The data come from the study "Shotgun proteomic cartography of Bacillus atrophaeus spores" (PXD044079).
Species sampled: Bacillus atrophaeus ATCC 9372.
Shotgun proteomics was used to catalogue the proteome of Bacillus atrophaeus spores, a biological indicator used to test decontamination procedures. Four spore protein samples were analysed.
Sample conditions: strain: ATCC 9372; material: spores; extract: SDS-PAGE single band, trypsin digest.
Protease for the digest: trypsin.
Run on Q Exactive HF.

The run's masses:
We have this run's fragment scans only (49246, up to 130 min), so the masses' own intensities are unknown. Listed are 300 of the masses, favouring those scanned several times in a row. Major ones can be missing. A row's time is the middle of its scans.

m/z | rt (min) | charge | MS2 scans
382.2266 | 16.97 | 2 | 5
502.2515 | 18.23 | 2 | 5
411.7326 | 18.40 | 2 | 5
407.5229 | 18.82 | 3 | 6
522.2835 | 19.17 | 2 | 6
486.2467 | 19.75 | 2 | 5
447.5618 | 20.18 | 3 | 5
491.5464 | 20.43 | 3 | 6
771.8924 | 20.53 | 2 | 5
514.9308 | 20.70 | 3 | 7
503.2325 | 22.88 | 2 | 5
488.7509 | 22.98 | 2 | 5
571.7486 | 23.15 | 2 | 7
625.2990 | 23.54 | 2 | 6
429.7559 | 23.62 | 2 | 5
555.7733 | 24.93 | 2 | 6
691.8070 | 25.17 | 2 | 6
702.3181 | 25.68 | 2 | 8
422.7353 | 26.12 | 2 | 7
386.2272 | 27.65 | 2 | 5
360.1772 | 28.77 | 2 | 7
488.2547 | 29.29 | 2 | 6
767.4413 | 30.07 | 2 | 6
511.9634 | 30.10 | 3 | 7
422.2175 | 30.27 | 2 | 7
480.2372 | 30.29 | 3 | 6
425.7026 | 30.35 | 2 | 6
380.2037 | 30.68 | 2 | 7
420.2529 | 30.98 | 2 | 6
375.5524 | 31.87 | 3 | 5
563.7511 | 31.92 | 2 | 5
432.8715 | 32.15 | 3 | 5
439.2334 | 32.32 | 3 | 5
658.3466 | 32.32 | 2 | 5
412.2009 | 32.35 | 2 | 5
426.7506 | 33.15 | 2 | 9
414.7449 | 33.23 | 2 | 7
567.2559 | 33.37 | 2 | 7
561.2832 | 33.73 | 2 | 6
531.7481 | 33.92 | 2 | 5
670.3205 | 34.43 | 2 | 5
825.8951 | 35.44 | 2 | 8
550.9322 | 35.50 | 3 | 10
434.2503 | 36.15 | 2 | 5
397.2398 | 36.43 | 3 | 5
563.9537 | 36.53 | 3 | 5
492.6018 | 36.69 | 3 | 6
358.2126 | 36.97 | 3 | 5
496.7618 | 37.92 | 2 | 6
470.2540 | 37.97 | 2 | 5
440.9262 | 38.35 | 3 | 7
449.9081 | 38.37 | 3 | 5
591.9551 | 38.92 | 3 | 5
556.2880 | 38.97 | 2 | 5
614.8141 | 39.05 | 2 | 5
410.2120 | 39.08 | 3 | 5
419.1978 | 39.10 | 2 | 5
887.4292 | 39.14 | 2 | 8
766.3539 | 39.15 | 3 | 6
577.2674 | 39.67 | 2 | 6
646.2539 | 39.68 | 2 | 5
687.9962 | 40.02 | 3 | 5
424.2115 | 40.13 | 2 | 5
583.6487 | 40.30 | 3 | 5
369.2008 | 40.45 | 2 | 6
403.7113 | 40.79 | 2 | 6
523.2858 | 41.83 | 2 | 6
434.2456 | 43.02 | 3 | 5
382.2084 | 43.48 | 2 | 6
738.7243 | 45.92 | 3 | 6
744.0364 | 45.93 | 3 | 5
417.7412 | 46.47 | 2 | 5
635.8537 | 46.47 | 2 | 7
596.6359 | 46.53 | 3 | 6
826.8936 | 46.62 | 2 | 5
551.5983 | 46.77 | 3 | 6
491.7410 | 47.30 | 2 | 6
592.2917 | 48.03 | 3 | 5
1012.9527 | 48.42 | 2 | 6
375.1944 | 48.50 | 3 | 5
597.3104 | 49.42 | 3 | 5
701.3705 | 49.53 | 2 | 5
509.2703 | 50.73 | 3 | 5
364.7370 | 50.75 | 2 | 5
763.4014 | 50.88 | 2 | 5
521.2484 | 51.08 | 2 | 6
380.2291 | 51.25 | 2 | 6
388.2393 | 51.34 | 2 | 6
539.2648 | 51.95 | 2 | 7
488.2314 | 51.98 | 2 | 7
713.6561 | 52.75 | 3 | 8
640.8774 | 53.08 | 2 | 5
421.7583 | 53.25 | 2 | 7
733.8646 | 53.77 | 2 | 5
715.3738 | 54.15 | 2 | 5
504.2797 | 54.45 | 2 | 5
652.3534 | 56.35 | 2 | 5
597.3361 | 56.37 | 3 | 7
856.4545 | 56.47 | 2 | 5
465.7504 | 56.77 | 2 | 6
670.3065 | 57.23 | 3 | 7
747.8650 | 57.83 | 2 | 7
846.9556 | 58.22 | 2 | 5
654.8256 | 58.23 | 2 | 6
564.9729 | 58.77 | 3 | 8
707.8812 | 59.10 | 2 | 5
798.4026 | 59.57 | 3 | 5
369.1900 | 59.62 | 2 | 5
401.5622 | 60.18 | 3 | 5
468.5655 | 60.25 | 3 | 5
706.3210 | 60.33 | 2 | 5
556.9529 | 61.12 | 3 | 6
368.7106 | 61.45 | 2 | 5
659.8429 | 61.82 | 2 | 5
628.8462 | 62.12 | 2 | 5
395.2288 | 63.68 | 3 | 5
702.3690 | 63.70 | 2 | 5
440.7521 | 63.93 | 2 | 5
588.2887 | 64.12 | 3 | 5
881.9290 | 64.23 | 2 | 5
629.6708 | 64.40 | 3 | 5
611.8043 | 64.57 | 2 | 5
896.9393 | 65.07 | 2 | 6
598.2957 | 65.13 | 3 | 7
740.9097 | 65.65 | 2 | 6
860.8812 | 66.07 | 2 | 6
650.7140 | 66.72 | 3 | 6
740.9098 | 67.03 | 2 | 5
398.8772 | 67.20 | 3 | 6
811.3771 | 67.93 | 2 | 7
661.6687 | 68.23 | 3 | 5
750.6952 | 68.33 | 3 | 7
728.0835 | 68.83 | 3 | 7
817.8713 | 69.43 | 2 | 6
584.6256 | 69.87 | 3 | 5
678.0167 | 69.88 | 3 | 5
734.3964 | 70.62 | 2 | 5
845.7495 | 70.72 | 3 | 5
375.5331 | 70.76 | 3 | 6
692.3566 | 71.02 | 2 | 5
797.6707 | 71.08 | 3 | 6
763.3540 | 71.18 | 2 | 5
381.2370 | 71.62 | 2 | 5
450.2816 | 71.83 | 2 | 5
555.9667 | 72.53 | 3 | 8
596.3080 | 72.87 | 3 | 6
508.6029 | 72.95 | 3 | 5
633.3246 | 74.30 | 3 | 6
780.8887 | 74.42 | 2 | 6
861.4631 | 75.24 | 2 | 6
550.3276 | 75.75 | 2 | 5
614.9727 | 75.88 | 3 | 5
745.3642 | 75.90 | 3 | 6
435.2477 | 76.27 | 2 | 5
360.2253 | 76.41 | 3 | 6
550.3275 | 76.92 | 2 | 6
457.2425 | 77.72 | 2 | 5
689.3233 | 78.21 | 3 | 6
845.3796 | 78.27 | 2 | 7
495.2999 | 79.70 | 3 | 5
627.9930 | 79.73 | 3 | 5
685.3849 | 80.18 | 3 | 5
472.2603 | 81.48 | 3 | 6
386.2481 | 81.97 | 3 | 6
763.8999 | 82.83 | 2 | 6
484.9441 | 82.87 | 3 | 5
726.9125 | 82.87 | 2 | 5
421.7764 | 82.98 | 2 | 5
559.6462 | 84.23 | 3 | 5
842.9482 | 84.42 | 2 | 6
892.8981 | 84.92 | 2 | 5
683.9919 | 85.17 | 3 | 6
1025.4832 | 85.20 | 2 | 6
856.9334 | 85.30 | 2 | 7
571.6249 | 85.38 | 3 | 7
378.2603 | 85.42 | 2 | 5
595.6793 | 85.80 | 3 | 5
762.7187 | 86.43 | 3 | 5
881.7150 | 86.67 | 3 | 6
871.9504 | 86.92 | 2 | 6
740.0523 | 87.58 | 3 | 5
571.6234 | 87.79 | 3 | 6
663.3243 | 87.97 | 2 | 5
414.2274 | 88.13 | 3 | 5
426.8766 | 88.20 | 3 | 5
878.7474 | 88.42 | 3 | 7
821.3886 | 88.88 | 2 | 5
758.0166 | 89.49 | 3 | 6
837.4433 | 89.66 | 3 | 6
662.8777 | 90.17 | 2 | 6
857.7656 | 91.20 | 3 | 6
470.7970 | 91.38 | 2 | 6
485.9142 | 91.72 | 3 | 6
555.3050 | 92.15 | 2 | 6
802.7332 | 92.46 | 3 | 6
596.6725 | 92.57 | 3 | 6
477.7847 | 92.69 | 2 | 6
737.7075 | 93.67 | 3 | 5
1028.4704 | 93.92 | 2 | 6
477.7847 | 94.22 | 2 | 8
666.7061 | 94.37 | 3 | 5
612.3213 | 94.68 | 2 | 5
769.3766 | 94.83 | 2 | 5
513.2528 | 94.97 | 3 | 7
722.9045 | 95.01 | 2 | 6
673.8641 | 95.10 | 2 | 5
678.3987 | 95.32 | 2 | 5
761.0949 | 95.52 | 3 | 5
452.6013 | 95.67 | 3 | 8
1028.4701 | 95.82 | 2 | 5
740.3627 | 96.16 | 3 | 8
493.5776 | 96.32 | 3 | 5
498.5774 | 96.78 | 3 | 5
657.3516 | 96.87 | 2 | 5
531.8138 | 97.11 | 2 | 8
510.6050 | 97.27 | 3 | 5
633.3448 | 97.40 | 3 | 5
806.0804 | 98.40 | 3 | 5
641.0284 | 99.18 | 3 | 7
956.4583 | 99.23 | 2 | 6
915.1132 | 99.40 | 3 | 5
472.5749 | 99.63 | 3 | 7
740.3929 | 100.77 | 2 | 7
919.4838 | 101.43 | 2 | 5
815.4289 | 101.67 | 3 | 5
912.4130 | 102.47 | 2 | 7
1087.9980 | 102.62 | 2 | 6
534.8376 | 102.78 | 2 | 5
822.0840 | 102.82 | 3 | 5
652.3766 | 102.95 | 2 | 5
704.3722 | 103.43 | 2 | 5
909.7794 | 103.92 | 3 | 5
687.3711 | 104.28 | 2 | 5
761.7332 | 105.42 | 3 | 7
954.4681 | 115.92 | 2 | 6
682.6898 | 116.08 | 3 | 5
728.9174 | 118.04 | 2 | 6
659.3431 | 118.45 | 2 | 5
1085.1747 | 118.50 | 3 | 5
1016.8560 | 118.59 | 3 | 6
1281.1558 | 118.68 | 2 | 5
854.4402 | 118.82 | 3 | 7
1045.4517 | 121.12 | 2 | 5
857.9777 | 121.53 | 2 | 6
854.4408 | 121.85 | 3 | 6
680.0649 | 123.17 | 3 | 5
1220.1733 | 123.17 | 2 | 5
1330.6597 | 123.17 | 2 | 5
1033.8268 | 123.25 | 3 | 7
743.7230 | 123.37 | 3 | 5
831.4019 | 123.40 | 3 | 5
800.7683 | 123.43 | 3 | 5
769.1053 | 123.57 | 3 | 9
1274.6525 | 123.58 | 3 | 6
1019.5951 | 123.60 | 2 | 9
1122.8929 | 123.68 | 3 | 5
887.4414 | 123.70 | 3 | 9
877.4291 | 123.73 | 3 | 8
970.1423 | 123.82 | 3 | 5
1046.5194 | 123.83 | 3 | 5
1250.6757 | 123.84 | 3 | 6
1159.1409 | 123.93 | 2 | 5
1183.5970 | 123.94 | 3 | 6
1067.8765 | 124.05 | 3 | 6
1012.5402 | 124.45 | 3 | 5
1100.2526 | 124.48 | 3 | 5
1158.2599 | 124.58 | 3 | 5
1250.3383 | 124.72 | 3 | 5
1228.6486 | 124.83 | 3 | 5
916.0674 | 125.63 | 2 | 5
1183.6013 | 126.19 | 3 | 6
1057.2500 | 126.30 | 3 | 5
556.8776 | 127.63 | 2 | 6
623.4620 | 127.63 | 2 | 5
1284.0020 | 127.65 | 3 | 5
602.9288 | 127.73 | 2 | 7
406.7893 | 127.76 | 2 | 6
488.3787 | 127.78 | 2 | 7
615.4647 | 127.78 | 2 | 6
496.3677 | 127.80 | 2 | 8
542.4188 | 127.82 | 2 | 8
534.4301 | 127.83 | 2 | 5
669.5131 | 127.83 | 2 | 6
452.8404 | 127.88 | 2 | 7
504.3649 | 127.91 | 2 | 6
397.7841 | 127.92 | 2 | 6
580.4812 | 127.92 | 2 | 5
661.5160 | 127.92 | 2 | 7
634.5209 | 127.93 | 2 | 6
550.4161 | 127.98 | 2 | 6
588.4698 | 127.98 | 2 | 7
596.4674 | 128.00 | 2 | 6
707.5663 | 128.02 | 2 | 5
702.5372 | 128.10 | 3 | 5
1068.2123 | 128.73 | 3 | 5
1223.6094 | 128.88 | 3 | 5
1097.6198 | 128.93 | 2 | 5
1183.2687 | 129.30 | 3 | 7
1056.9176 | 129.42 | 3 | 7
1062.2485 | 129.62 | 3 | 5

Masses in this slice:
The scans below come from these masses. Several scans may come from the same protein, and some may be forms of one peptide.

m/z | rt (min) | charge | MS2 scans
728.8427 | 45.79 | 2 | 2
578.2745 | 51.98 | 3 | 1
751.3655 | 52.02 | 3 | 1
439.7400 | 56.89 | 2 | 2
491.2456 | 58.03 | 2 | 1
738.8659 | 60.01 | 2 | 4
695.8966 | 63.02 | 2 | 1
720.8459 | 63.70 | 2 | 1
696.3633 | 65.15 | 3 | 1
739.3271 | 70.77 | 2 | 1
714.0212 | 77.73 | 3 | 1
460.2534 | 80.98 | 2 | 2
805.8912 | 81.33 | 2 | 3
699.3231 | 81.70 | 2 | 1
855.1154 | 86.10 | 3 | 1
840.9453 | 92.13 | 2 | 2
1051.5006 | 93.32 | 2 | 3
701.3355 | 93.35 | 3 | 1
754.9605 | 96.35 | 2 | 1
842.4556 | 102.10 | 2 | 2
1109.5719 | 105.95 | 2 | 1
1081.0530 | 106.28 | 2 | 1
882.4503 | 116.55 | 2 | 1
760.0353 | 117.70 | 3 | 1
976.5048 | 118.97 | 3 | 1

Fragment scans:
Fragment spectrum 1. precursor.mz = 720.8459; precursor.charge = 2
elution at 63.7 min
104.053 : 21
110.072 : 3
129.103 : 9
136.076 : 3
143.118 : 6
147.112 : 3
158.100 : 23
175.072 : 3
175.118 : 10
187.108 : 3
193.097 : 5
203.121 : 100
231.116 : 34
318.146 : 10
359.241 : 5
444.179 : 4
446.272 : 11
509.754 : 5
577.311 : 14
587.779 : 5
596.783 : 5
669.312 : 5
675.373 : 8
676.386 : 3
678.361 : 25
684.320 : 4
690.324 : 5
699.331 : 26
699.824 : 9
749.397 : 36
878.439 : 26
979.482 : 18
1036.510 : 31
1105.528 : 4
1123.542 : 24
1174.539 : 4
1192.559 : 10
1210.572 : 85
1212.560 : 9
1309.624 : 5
Interpreted peaks:
| m/z | ion |
|---|---|
| 175.118 | y1 +R |
| 359.241 | y3 +AL |
| 446.272 | y4 +S |
| 577.311 | y5 +M |
| 678.361 | y6 +T |
| 749.397 | y7 +A |
| 878.439 | y8 +E |
| 979.482 | y9 +T |
| 1036.510 | y10 +G |
| 1123.542 | y11 +S |
| 1210.572 | y12 +S |
| 231.116 | b2 +MV |
| 318.146 | b3 +S |
| 509.754 | y10-H2O++ |
| 1105.528 | y11-H2O |
| 1192.559 | y12-H2O |
| 596.783 | y12-H2O++ |
| 203.121 | a2 |
| 175.072 | int. SS |
| 187.108 | int. VS |
| 104.053 | Imm-M |
First choice: MVSSGTEATMSALR 99%
Protein: Glutamate-1-semialdehyde 2,1-aminomutase (hemL, A0ABM5LZJ0)

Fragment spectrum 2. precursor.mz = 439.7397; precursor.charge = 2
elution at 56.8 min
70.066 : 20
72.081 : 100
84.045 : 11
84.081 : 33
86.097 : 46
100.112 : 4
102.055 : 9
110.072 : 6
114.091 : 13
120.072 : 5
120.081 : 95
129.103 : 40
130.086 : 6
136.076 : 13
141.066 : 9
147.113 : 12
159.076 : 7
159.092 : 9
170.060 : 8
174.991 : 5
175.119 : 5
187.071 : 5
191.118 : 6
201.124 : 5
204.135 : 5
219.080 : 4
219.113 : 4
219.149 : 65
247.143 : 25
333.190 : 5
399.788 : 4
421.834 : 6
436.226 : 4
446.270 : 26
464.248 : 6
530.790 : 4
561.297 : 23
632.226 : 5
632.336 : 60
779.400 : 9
Interpreted peaks:
| m/z | ion |
|---|---|
| 333.190 | y3 +SRA |
| 446.270 | y4 +I |
| 561.297 | y5 +D |
| 632.336 | y6 +A |
| 779.400 | y7 +F |
| 247.143 | b2 +VF |
| 219.149 | a2 |
| 159.076 | int. AD-CO |
| 187.071 | int. AD |
| 191.118 | int. FA-CO |
| 201.124 | int. IS |
| 219.113 | int. FA |
| 72.081 | Imm-V |
| 86.097 | Imm-L/I |
| 120.081 | Imm-F |
First choice: VFADISRA 99%
Protein: Glutamate-1-semialdehyde 2,1-aminomutase (hemL, A0ABM5LZJ0)

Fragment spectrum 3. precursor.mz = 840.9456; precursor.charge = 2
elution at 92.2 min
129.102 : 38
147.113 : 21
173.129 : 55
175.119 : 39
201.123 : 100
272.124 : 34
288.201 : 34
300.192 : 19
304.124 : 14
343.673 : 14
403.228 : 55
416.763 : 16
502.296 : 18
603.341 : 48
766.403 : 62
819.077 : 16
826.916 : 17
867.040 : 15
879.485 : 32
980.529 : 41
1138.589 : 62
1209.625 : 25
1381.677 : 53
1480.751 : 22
Interpreted peaks:
| m/z | ion |
|---|---|
| 147.113 | y1 +K |
| 403.228 | y4 +GAQ |
| 502.296 | y5 +V |
| 603.341 | y6 +T |
| 766.403 | y7 +Y |
| 879.485 | y8 +L |
| 980.529 | y9 +T |
| 1138.589 | y11 +GT |
| 1209.625 | y12 +A |
| 1381.677 | y14 +GD |
| 1480.751 | y15 +V |
| 201.123 | b2 +SL |
| 300.192 | b3 +V |
| 129.102 | y1-H2O |
| 173.129 | a2 |
| 272.124 | int. VGD |
First choice: SLVGDAGTTLYTVGAQK 99%
Protein: Diaminopimelate decarboxylase (lysA, A0ABM5LYD0)

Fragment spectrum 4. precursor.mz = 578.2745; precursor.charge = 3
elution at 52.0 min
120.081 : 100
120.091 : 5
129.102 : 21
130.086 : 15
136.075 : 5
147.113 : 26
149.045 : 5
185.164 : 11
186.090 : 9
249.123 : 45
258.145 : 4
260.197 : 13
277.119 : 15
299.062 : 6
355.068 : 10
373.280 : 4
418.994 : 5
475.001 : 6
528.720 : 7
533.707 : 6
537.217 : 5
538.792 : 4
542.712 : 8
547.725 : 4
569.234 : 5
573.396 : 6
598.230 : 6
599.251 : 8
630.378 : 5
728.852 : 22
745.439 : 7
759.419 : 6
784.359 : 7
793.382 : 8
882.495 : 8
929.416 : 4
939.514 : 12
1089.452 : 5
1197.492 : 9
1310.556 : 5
Interpreted peaks:
| m/z | ion |
|---|---|
| 147.113 | y1 +K |
| 260.197 | y2 +I |
| 373.280 | y3 +L |
| 573.396 | y5 +SL |
| 745.439 | y7 +GD |
| 882.495 | y8 +H |
| 939.514 | y9 +G |
| 538.792 | y10++ +H |
| 728.852 | y13++ +GC[Carbamidomethyl]Y |
| 793.382 | y14++ +E |
| 277.119 | b2 +FE |
| 129.102 | y1-H2O |
| 130.086 | y1-NH3 |
| 784.359 | y14-H2O++ |
| 249.123 | a2 |
| 120.081 | Imm-F |
| 136.075 | Imm-Y |
First choice: FEGC[Carbamidomethyl]YHGHGDSLLIK 99%
Protein: Glutamate-1-semialdehyde 2,1-aminomutase (hemL, A0ABM5LZJ0)

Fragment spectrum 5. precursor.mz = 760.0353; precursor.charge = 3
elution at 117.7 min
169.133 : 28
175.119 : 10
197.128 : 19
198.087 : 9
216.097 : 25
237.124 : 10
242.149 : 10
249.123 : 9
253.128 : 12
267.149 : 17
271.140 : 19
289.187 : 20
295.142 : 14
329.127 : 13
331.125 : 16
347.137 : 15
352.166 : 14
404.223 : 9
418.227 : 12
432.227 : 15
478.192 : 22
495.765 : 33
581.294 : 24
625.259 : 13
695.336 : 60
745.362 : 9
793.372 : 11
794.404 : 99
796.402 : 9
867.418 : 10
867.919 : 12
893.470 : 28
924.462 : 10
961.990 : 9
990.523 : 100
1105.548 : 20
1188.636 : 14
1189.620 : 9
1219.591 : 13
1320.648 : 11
Interpreted peaks:
| m/z | ion |
|---|---|
| 289.187 | y3 +AAK |
| 418.227 | y4 +E |
| 581.294 | y5 +Y |
| 695.336 | y6 +N |
| 794.404 | y7 +V |
| 893.470 | y8 +V |
| 990.523 | y9 +P |
| 495.765 | y9++ |
| 1105.548 | y10 +D |
| 1219.591 | y11 +N |
| 1320.648 | y12 +T |
| 216.097 | b3 +AGS |
| 347.137 | b4 +M |
| 198.087 | b3-H2O |
| 329.127 | b4-H2O |
| 793.372 | b8-H2O |
| 169.133 | int. PV-CO |
| 197.128 | int. PV |
| 249.123 | int. FT |
| 267.149 | int. FF-CO |
| 295.142 | int. FF |
| 331.125 | int. TND |
| 352.166 | int. GFF |
| 478.192 | int. FTND |
First choice: AGSMIGFFFTNDPVVNYEAAK 99%
Protein: Glutamate-1-semialdehyde 2,1-aminomutase (hemL, A0ABM5LZJ0)

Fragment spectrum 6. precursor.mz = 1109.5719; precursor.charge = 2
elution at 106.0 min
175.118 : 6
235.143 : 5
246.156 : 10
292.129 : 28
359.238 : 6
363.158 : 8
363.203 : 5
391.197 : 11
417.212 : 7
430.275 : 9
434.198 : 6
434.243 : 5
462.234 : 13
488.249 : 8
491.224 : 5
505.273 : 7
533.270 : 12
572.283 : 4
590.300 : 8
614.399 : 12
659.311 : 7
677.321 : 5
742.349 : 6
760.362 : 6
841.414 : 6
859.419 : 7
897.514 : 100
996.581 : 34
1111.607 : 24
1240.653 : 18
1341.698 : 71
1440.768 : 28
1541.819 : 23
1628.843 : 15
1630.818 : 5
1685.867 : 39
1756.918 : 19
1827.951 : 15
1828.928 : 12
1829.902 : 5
Interpreted peaks:
| m/z | ion |
|---|---|
| 175.118 | y1 +R |
| 246.156 | y2 +A |
| 359.238 | y3 +I |
| 430.275 | y4 +A |
| 614.399 | y6 +AL |
| 897.514 | y9 +PGE |
| 996.581 | y10 +V |
| 1111.607 | y11 +D |
| 1240.653 | y12 +E |
| 1341.698 | y13 +T |
| 1440.768 | y14 +V |
| 1541.819 | y15 +T |
| 1628.843 | y16 +S |
| 1685.867 | y17 +G |
| 1756.918 | y18 +A |
| 1827.951 | y19 +A |
| 292.129 | b3 +GAY |
| 391.197 | b4 +V |
| 462.234 | b5 +A |
| 533.270 | b6 +A |
| 677.321 | b8 +GS |
| 572.283 | b7-H2O |
| 659.311 | b8-H2O |
| 760.362 | b9-H2O |
| 859.419 | b10-H2O |
| 363.203 | a4 |
| 505.273 | a6 |
First choice: GAYVAAGSTVTEDVPGEALAIAR 99%
Protein: Bifunctional protein GlmU (glmU, A0ABM5M3B8)

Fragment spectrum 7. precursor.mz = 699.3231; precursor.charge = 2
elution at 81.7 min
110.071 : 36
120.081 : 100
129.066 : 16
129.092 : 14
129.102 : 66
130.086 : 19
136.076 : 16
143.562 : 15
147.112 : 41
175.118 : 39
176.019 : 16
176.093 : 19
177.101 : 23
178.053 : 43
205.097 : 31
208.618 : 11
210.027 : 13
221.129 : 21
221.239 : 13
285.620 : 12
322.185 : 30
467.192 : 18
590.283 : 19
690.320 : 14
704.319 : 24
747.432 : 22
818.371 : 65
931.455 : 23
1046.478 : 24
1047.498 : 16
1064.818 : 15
Interpreted peaks:
| m/z | ion |
|---|---|
| 175.118 | y1 +R |
| 590.283 | y5 |
| 704.319 | y6 +N |
| 818.371 | y7 +N |
| 931.455 | y8 +L |
| 1046.478 | y9 +D |
| 205.097 | b2 +FG |
| 467.192 | b4 +FD |
| 177.101 | a2 |
| 690.320 | parent-H2O++ |
| 120.081 | Imm-F |
First choice: FGFDLNNGQTER 99%
Protein: Diaminopimelate decarboxylase (lysA, A0ABM5LYD0)

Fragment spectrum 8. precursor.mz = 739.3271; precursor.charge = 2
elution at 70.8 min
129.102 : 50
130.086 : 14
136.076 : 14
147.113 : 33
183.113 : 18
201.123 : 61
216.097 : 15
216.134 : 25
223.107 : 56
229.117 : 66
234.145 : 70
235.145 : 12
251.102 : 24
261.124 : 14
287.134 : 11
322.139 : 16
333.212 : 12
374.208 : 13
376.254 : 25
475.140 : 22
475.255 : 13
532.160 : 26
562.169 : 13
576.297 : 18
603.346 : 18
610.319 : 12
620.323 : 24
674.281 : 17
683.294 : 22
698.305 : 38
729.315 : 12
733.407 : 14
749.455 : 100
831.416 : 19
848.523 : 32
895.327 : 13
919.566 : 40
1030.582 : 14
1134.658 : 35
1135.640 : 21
Interpreted peaks: no assignments
First choice: no confident match

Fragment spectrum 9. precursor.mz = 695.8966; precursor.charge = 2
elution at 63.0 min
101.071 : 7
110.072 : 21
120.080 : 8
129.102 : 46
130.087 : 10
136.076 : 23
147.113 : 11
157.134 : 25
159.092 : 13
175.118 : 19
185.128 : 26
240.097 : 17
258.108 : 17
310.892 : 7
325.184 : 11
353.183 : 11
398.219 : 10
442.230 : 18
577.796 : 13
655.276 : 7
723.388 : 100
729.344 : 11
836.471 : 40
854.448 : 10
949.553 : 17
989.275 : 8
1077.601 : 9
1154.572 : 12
Interpreted peaks:
| m/z | ion |
|---|---|
| 175.118 | y1 +R |
| 723.388 | y6 |
| 836.471 | y7 +L |
| 949.553 | y8 +I |
| 185.128 | b2 +AI |
| 442.230 | b4 +EQ |
| 157.134 | a2 |
| 240.097 | int. EQ-H2O |
| 258.108 | int. EQ |
| 101.071 | Imm-Q |
| 110.072 | Imm-H |
First choice: AIEQILPSNHIR 99%
Protein: Diaminopimelate decarboxylase (lysA, A0ABM5LYD0)

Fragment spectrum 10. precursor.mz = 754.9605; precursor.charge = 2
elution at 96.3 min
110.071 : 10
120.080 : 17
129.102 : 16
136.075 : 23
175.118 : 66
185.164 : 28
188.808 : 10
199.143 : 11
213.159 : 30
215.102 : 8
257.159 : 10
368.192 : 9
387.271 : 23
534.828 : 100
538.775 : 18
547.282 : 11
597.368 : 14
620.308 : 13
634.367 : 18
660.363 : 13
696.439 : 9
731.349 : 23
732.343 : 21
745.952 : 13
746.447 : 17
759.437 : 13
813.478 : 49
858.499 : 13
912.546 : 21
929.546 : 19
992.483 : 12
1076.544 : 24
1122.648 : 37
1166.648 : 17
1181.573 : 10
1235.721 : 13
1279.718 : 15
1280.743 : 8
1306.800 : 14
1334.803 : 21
Interpreted peaks:
| m/z | ion |
|---|---|
| 175.118 | y1 +R |
| 387.271 | y3 +IV |
| 813.478 | y7 |
| 912.546 | y8 +V |
| 534.828 | y9++ +R |
| 213.159 | b2 +LV |
| 597.368 | b5 +IDR |
| 696.439 | b6 +V |
| 1122.648 | b10 |
| 1235.721 | b11 +I |
| 1334.803 | b12 +V |
| 257.159 | y2-NH3 |
| 1166.648 | y10-NH3 |
| 185.164 | a2 |
| 1306.800 | a12 |
| 745.952 | parent-H2O++ |
| 746.447 | parent-NH3++ |
First choice: LVIDRVPSLEIVR 99%
Protein: Glutamate-1-semialdehyde 2,1-aminomutase (hemL, A0ABM5LZJ0)

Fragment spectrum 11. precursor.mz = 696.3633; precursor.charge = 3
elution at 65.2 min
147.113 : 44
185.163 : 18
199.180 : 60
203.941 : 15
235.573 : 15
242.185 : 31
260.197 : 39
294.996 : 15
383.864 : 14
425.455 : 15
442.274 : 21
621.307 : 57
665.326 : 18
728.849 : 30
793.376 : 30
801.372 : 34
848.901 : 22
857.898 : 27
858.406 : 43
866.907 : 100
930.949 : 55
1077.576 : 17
Relative to scan 4, this peptide measures about 354.27 Da heavier. Shared peaks include scan 4's y1, y2, y13++ and y14++.
Interpreted peaks:
| m/z | ion |
|---|---|
| 147.113 | y1 +K |
| 260.197 | y2 +I |
| 728.849 | y13++ |
| 793.376 | y14++ +E |
| 866.907 | y15++ +F |
| 930.949 | y16++ +K |
| 801.372 | b14++ |
| 857.898 | b15++ +L |
| 242.185 | y2-H2O |
| 858.406 | y15-NH3++ |
| 848.901 | b15-H2O++ |
| 199.180 | a2 |
First choice: ILKFEGC[Carbamidomethyl]YHGHGDSLLIK 90%
Protein: Glutamate-1-semialdehyde 2,1-aminomutase (hemL, A0ABM5LZJ0)

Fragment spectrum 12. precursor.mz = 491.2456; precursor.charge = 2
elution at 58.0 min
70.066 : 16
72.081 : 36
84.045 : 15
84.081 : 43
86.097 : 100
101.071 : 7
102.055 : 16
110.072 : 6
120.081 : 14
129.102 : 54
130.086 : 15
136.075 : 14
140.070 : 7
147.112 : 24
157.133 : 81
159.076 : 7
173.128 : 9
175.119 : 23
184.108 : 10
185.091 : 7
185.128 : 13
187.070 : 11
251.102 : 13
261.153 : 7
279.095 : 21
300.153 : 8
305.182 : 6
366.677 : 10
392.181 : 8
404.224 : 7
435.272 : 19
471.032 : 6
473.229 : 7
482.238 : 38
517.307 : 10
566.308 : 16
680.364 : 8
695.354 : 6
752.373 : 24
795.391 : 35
Interpreted peaks:
| m/z | ion |
|---|---|
| 175.119 | y1 +R |
| 435.272 | y3 +FI |
| 566.308 | y4 +M |
| 695.354 | y5 +E |
| 752.373 | y6 +G |
| 101.071 | a1 |
| 482.238 | parent-H2O++ |
| 84.045 | Imm-E-H2O |
| 86.097 | Imm-L/I |
| 102.055 | Imm-E |
| 120.081 | Imm-F |
First choice: QTGEMFIR 99%
Protein: Positive regulator of sigma-B activity (BATR1942_04640, A0ABN3Z8H6)

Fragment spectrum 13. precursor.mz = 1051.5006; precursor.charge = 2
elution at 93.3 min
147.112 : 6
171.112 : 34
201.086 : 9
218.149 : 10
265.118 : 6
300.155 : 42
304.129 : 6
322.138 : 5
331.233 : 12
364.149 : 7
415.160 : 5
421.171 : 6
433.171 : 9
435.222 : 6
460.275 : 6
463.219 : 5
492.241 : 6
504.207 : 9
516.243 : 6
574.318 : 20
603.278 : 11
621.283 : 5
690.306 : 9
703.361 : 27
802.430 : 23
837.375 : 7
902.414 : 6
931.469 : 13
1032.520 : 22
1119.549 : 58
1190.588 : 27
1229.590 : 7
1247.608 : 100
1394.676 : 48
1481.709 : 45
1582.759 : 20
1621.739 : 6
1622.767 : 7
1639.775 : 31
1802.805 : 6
Interpreted peaks:
| m/z | ion |
|---|---|
| 147.112 | y1 +K |
| 218.149 | y2 +A |
| 331.233 | y3 +L |
| 460.275 | y4 +E |
| 574.318 | y5 +N |
| 703.361 | y6 +E |
| 802.430 | y7 +V |
| 931.469 | y8 +E |
| 1032.520 | y9 +T |
| 1119.549 | y10 +S |
| 1190.588 | y11 +A |
| 1247.608 | y12 +G |
| 1394.676 | y13 +F |
| 1481.709 | y14 +S |
| 1582.759 | y15 +T |
| 1639.775 | y16 +G |
| 171.112 | b2 +VA |
| 300.155 | b3 +E |
| 463.219 | b4 +Y |
| 621.283 | b6 +GT |
| 1229.590 | y12-H2O |
| 603.278 | b6-H2O |
| 690.306 | b7-H2O |
| 837.375 | b8-H2O |
| 435.222 | a4 |
| 201.086 | int. AE |
| 304.129 | int. YGT-H2O |
| 322.138 | int. YGT |
| 364.149 | int. AEY |
| 421.171 | int. AEYG |
First choice: VAEYGTSFGASTEVENELAK 99%
Protein: Glutamate-1-semialdehyde 2,1-aminomutase (hemL, A0ABM5LZJ0)

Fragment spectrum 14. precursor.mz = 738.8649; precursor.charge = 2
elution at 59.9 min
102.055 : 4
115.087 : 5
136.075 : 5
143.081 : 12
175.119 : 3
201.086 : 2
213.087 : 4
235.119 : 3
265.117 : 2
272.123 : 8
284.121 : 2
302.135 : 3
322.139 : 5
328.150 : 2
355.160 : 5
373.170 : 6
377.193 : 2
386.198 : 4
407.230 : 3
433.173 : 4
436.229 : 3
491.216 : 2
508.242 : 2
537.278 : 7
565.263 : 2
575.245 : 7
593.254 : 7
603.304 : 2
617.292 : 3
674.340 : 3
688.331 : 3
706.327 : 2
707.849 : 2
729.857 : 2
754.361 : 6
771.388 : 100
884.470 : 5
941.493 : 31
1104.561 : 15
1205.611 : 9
Interpreted peaks:
| m/z | ion |
|---|---|
| 175.119 | y1 +R |
| 436.229 | y3 +FN |
| 537.278 | y4 +T |
| 674.340 | y5 +H |
| 771.388 | y6 +P |
| 386.198 | y6++ |
| 884.470 | y7 +I |
| 941.493 | y8 +G |
| 1104.561 | y9 +Y |
| 1205.611 | y10 +T |
| 603.304 | y10++ |
| 143.081 | b2 +AA |
| 272.123 | b3 +E |
| 373.170 | b4 +T |
| 593.254 | b6 +YG |
| 754.361 | y6-NH3 |
| 377.193 | y6-H2O++ |
| 355.160 | b4-H2O |
| 575.245 | b6-H2O |
| 688.331 | b7-H2O |
| 115.087 | a2 |
| 565.263 | a6 |
| 729.857 | parent-H2O++ |
| 201.086 | int. AE |
| 235.119 | int. PH |
| 265.117 | int. TY |
| 284.121 | int. AET-H2O |
| 302.135 | int. AET |
| 322.139 | int. TYG |
| 102.055 | Imm-E |
| 136.075 | Imm-Y |
First choice: AAETYGIPHTFNR 99%
Protein: Glutamate-1-semialdehyde 2,1-aminomutase (hemL, A0ABM5LZJ0)

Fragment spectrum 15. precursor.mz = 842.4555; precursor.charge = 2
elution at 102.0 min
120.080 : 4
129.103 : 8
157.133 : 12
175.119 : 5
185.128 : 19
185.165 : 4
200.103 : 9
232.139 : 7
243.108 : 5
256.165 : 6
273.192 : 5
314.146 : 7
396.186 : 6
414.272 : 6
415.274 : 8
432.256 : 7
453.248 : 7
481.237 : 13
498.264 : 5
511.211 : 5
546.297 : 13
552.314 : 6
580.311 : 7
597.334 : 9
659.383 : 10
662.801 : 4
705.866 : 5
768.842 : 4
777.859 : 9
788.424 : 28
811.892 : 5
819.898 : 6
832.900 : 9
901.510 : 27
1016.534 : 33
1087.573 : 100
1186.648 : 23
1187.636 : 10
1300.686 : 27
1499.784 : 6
Interpreted peaks:
| m/z | ion |
|---|---|
| 175.119 | y1 +R |
| 232.139 | y2 +G |
| 432.256 | y4 +SL |
| 546.297 | y5 +N |
| 659.383 | y6 +I |
| 788.424 | y7 +E |
| 901.510 | y8 +I |
| 1016.534 | y9 +D |
| 1087.573 | y10 +A |
| 1186.648 | y11 +V |
| 1300.686 | y12 +N |
| 1499.784 | y14 +AQ |
| 185.128 | b2 +AL |
| 256.165 | b3 +A |
| 498.264 | b5 +QN |
| 597.334 | b6 +V |
| 705.866 | y13-H2O++ |
| 481.237 | b5-NH3 |
| 580.311 | b6-NH3 |
| 157.133 | a2 |
| 200.103 | int. AQ |
| 243.108 | int. QN |
| 314.146 | int. AQN |
First choice: ALAQNVADIEINSLGR 99%
Protein: Positive regulator of sigma-B activity (BATR1942_04640, A0ABN3Z8H6)

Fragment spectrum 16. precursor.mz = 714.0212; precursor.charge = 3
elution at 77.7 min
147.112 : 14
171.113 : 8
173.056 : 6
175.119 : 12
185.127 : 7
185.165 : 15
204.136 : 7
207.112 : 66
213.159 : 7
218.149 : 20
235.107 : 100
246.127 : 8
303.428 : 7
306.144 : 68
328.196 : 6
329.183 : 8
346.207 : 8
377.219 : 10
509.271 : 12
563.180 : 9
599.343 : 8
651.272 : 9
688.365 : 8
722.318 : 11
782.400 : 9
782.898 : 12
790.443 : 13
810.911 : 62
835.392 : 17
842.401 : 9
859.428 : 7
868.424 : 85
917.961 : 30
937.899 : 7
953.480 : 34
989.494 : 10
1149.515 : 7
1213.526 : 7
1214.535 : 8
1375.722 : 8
Interpreted peaks:
| m/z | ion |
|---|---|
| 147.112 | y1 +K |
| 218.149 | y2 +A |
| 346.207 | y3 +Q |
| 509.271 | y4 +Y |
| 790.443 | y7 +PAL |
| 1375.722 | y12 |
| 688.365 | y12++ |
| 782.400 | y14++ +GM |
| 810.911 | y15++ +G |
| 868.424 | y16++ +D |
| 917.961 | y17++ +V |
| 953.480 | y18++ +A |
| 235.107 | b2 +YA |
| 306.144 | b3 +A |
| 328.196 | y3-H2O |
| 329.183 | y3-NH3 |
| 207.112 | a2 |
| 171.113 | int. AV |
| 173.056 | int. DG |
| 185.127 | int. AL |
| 782.898 | y14++ M+1 |
First choice: YAAVDGGMSDNIRPALYQAK 99%
Protein: Diaminopimelate decarboxylase (lysA, A0ABM5LYD0)

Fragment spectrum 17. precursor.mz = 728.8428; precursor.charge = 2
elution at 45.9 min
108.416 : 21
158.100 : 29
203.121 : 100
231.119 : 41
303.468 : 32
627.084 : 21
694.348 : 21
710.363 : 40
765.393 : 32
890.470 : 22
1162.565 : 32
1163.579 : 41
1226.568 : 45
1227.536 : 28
Compared with scan 1, this peptide measures about 15.99 Da heavier. Shared peaks include that scan's b2. Shifted by that mass: that scan's y6 to 694.348, y7 to 765.393, y12 to 1226.568.
Interpreted peaks:
| m/z | ion |
|---|---|
| 694.348 | y6 |
| 765.393 | y7 +A |
| 1226.568 | y12 |
| 231.119 | b2 +MV |
| 1162.565 | y12-CH4SO |
| 203.121 | a2 |
First choice: MVSSGTEATM[Oxidation]SALR 60%
Protein: Glutamate-1-semialdehyde 2,1-aminomutase (hemL, A0ABM5LZJ0), if the peptide is right

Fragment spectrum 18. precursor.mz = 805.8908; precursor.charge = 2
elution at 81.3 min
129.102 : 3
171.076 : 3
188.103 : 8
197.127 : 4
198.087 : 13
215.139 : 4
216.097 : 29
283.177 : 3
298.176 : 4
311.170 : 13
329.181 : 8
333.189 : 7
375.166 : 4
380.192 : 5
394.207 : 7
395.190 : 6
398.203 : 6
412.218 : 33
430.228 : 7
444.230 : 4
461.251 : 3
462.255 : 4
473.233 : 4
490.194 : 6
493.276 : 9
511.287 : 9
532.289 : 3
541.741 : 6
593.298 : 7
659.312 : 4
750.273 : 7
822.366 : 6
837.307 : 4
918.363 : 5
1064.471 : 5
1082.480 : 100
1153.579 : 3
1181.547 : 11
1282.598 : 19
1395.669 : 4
Interpreted peaks:
| m/z | ion |
|---|---|
| 462.255 | y4 |
| 593.298 | y5 +M |
| 822.366 | y7 +ND |
| 1082.480 | y9 +PY |
| 541.741 | y9++ |
| 1181.547 | y10 +V |
| 1282.598 | y11 +T |
| 1395.669 | y12 +I |
| 216.097 | b2 +NT |
| 329.181 | b3 +I |
| 430.228 | b4 +T |
| 129.102 | y1-H2O |
| 1064.471 | y9-H2O |
| 198.087 | b2-H2O |
| 311.170 | b3-H2O |
| 412.218 | b4-H2O |
| 511.287 | b5-H2O |
| 188.103 | a2 |
| 197.127 | int. VP |
| 215.139 | int. TI |
| 298.176 | int. TVP |
| 375.166 | int. PYN |
| 490.194 | int. PYND |
| 750.273 | int. PYNDME |
First choice: NTITVPYNDMESVK 99%
Protein: Glutamate-1-semialdehyde 2,1-aminomutase (hemL, A0ABM5LZJ0)

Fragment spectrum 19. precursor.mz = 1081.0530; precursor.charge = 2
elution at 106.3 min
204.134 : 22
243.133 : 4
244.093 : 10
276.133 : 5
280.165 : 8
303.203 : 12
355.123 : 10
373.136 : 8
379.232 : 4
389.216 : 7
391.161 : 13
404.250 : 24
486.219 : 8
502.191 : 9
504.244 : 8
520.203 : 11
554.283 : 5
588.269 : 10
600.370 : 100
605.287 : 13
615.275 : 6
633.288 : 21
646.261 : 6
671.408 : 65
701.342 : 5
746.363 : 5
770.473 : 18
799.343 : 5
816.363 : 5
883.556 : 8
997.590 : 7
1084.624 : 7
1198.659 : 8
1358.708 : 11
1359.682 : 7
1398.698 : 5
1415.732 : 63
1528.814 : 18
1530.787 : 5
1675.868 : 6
Interpreted peaks:
| m/z | ion |
|---|---|
| 204.134 | y2 +GK |
| 303.203 | y3 +V |
| 404.250 | y4 +T |
| 600.370 | y6 +PV |
| 671.408 | y7 +A |
| 770.473 | y8 +V |
| 883.556 | y9 +L |
| 997.590 | y10 +N |
| 1084.624 | y11 +S |
| 1198.659 | y12 +N |
| 1358.708 | y13 +C[Carbamidomethyl] |
| 1415.732 | y14 +G |
| 1528.814 | y15 +I |
| 1675.868 | y16 +F |
| 243.133 | b2 +IE |
| 486.219 | b5 +DGA |
| 633.288 | b6 +F |
| 746.363 | b7 +I |
| 1398.698 | y14-NH3 |
| 615.275 | b6-H2O |
| 605.287 | a6 |
| 244.093 | int. DGA |
| 276.133 | int. GAF |
| 373.136 | int. EDGA |
| 389.216 | int. GAFI |
| 391.161 | int. DGAF |
First choice: IEDGAFIGC[Carbamidomethyl]NSNLVAPVTVGK 99%
Protein: Bifunctional protein GlmU (glmU, A0ABM5M3B8)

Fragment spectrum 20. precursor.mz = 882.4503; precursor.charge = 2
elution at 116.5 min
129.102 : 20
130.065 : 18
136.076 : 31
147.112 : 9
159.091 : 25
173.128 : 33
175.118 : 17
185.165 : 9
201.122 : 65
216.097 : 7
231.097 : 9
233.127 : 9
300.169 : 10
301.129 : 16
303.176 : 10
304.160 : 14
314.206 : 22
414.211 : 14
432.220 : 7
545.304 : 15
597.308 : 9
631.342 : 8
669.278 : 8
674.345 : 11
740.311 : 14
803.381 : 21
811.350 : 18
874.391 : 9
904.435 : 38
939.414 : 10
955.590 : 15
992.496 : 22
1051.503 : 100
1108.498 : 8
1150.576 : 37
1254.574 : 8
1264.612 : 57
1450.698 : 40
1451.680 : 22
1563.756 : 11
Interpreted peaks:
| m/z | ion |
|---|---|
| 175.118 | y1 +R |
| 303.176 | y2 +Q |
| 432.220 | y3 +E |
| 545.304 | y4 +L |
| 674.345 | y5 +E |
| 803.381 | y6 +E |
| 904.435 | y7 +T |
| 1051.503 | y8 +F |
| 1150.576 | y9 +V |
| 1264.612 | y10 +N |
| 1450.698 | y11 +W |
| 1563.756 | y12 +I |
| 201.122 | b2 +TV |
| 314.206 | b3 +I |
| 414.211 | y3-H2O |
| 597.308 | b5-NH3 |
| 173.128 | a2 |
| 231.097 | int. TE |
| 300.169 | int. IW |
| 301.129 | int. WN |
| 159.091 | Imm-W |
First choice: TVIWNVFTEELEQR 99%
Protein: Positive regulator of sigma-B activity (BATR1942_04640, A0ABN3Z8H6)

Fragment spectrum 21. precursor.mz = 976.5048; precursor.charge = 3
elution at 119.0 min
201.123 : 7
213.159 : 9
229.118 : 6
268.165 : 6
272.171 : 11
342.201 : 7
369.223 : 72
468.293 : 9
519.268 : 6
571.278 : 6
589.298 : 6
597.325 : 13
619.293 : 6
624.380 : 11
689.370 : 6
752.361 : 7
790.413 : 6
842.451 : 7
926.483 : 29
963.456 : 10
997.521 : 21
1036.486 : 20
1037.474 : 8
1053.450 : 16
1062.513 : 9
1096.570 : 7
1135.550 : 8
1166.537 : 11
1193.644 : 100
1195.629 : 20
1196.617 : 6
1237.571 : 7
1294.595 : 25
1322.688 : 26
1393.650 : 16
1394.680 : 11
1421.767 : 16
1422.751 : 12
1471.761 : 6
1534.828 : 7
Interpreted peaks:
| m/z | ion |
|---|---|
| 272.171 | y2 +PR |
| 369.223 | y3 +P |
| 468.293 | y4 +V |
| 624.380 | y6 +GV |
| 926.483 | y9 +GNM |
| 997.521 | y10 +A |
| 1193.644 | y12 +PV |
| 597.325 | y12++ |
| 1322.688 | y13 +E |
| 1421.767 | y14 +V |
| 1534.828 | y15 +I |
| 589.298 | b5 |
| 752.361 | b6 +Y |
| 1053.450 | b9 +GED |
| 1166.537 | b10 +I |
| 1237.571 | b11 +A |
| 1294.595 | b12 +G |
| 1393.650 | b13 +V |
| 201.123 | int. DI-CO |
| 229.118 | int. DI |
| 268.165 | int. PVA |
First choice: LAFQEYGEDIAGVIVEPVAGNMGVVPPR 99%
Protein: Glutamate-1-semialdehyde 2,1-aminomutase (hemL, A0ABM5LZJ0)
Likely interfering peptide: LVEVQQTSAMLTTFNEVDMTAVMNVR [z=3] - b2 213.159, b3 342.201, y4 519.268, y6 689.370, y9 1036.486

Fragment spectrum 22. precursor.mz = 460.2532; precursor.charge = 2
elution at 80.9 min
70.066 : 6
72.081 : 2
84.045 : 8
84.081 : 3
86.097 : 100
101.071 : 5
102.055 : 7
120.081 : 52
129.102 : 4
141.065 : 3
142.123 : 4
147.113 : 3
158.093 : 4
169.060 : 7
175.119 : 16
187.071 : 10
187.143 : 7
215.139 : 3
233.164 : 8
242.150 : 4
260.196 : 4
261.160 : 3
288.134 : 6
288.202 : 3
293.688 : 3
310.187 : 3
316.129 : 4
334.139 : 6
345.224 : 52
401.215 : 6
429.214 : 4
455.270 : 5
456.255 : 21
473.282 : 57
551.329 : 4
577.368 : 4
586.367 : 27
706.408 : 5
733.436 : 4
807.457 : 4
Interpreted peaks:
| m/z | ion |
|---|---|
| 175.119 | y1 +R |
| 288.202 | y2 +L |
| 345.224 | y3 +G |
| 473.282 | y4 +Q |
| 586.367 | y5 +L |
| 293.688 | y5++ |
| 733.436 | y6 +F |
| 187.071 | b2 +EG |
| 334.139 | b3 +F |
| 158.093 | y1-NH3 |
| 455.270 | y4-H2O |
| 456.255 | y4-NH3 |
| 169.060 | b2-H2O |
| 316.129 | b3-H2O |
| 429.214 | b4-H2O |
| 102.055 | a1 |
| 233.164 | int. FL-CO |
| 242.150 | int. LQ |
| 261.160 | int. FL |
| 84.045 | Imm-E-H2O |
| 86.097 | Imm-L/I |
| 101.071 | Imm-Q |
| 120.081 | Imm-F |
First choice: EGFLQGLR 99%
Protein: Glutamate-1-semialdehyde 2,1-aminomutase (hemL, A0ABM5LZJ0)

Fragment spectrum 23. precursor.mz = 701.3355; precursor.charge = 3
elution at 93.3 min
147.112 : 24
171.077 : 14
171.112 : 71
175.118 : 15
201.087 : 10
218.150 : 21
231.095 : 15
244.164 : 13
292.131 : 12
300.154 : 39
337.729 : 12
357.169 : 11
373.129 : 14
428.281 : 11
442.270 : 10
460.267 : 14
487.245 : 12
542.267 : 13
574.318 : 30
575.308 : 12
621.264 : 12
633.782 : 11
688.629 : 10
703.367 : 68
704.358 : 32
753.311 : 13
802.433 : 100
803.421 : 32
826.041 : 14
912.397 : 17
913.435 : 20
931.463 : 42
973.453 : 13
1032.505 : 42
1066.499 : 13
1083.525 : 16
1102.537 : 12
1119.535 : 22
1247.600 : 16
Same neutral mass as scan 13, at another charge and at about the same time. Recurring here: that scan's y4, y5, y6, y7, y8, y9, y10 and y12.
Interpreted peaks:
| m/z | ion |
|---|---|
| 147.112 | y1 +K |
| 218.150 | y2 +A |
| 460.267 | y4 +EL |
| 574.318 | y5 +N |
| 703.367 | y6 +E |
| 802.433 | y7 +V |
| 931.463 | y8 +E |
| 1032.505 | y9 +T |
| 1119.535 | y10 +S |
| 1247.600 | y12 +GA |
| 171.112 | b2 +VA |
| 300.154 | b3 +E |
| 912.397 | b9 |
| 442.270 | y4-H2O |
| 1102.537 | y10-NH3 |
| 201.087 | int. AE |
| 231.095 | int. TE |
First choice: VAEYGTSFGASTEVENELAK 99%
Protein: Glutamate-1-semialdehyde 2,1-aminomutase (hemL, A0ABM5LZJ0)

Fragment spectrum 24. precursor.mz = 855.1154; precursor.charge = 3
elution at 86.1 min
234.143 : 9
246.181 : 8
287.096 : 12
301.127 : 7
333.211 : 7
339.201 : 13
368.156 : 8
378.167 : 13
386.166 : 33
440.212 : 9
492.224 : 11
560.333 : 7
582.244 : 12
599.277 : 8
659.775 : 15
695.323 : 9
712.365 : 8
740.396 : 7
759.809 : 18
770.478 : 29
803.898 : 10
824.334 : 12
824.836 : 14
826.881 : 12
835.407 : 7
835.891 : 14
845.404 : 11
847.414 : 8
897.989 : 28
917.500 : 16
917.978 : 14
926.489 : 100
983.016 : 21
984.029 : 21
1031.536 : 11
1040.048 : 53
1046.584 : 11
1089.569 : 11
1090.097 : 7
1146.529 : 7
Interpreted peaks:
| m/z | ion |
|---|---|
| 246.181 | y2 +VK |
| 740.396 | y13++ |
| 897.989 | y16++ +PFA |
| 926.489 | y17++ +G |
| 983.016 | y18++ +I |
| 1040.048 | y19++ +N |
| 1089.569 | y20++ +V |
| 386.166 | b4 |
| 599.277 | b6 +VN |
| 712.365 | b7 +I |
| 917.978 | y17-NH3++ |
| 1031.536 | y19-NH3++ |
| 368.156 | b4-H2O |
| 582.244 | b6-NH3 |
| 695.323 | b7-NH3 |
| 287.096 | int. GND |
First choice: VGNDVNIGPFAHIRPESTIGNEVK 90%
Protein: Bifunctional protein GlmU (glmU, A0ABM5M3B8)

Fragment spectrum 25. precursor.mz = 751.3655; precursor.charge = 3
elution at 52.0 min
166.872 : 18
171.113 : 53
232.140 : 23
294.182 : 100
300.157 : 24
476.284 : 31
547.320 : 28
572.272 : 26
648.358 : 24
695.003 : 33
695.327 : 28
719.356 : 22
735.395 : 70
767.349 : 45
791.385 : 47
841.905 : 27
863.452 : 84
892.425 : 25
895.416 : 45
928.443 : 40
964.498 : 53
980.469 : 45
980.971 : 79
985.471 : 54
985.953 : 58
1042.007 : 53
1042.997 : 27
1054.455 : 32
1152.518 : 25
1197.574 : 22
Interpreted peaks:
| m/z | ion |
|---|---|
| 476.284 | y4 |
| 547.320 | y5 +A |
| 648.358 | y6 +T |
| 735.395 | y7 +S |
| 863.452 | y9 +GA |
| 964.498 | y10 +T |
| 695.327 | b12++ |
First choice: DGNTYHKIETETGASTATISR 90%
Protein: Uncharacterized protein (BATR1942_00820, A0ABM5LTM5)

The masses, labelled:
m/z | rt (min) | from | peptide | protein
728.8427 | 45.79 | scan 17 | MVSSGTEATM[Oxidation]SALR (uncertain) | hemL, if the peptide is right
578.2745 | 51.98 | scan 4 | FEGC[Carbamidomethyl]YHGHGDSLLIK | hemL
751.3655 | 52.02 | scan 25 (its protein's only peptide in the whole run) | DGNTYHKIETETGASTATISR | Uncharacterized protein (A0ABM5LTM5) (rests on one peptide)
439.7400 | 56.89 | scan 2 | VFADISRA | hemL
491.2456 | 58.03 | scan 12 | QTGEMFIR | Positive regulator of sigma-B activity (A0ABN3Z8H6)
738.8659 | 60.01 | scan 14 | AAETYGIPHTFNR | hemL
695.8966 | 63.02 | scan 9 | AIEQILPSNHIR | lysA
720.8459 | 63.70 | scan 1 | MVSSGTEATMSALR | hemL
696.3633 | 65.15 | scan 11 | ILKFEGC[Carbamidomethyl]YHGHGDSLLIK | hemL
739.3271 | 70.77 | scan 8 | unknown | -
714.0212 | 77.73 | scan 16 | YAAVDGGMSDNIRPALYQAK | lysA
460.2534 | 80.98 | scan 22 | EGFLQGLR | hemL
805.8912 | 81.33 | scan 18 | NTITVPYNDMESVK | hemL
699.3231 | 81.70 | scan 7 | FGFDLNNGQTER | lysA
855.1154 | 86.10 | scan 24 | VGNDVNIGPFAHIRPESTIGNEVK | glmU
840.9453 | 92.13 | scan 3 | SLVGDAGTTLYTVGAQK | lysA
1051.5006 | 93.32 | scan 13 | VAEYGTSFGASTEVENELAK | hemL
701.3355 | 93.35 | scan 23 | VAEYGTSFGASTEVENELAK | hemL
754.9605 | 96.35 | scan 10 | LVIDRVPSLEIVR | hemL
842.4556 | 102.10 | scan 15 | ALAQNVADIEINSLGR | Positive regulator of sigma-B activity (A0ABN3Z8H6)
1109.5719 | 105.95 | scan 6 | GAYVAAGSTVTEDVPGEALAIAR | glmU
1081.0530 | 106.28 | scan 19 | IEDGAFIGC[Carbamidomethyl]NSNLVAPVTVGK | glmU
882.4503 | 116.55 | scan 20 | TVIWNVFTEELEQR | Positive regulator of sigma-B activity (A0ABN3Z8H6)
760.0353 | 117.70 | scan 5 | AGSMIGFFFTNDPVVNYEAAK | hemL
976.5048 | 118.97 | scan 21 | LAFQEYGEDIAGVIVEPVAGNMGVVPPR | hemL

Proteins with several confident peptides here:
- Scans 1, 2, 4, 5, 10, 11, 13, 14, 18, 21, 22 and 23: 11 peptides of Glutamate-1-semialdehyde 2,1-aminomutase (hemL, A0ABM5LZJ0). These scans cover residues 81-127, 138-155, 178-227, 340-373 and 423-430 of its 430 residues. Scan 17 may belong here too.
- Scans 3, 7, 9 and 16: 4 peptides of Diaminopimelate decarboxylase (lysA, A0ABM5LYD0). These scans cover residues 177-200, 294-310 and 318-337 of its 439 residues.
- Scans 6, 19 and 24: 3 peptides of Bifunctional protein GlmU (glmU, A0ABM5M3B8). These scans cover residues 320-343 and 397-440 of its 458 residues.
- Scans 12, 15 and 20: 3 peptides of Positive regulator of sigma-B activity (BATR1942_04640, A0ABN3Z8H6). These scans cover residues 18-33, 76-83 and 100-113 of its 279 residues.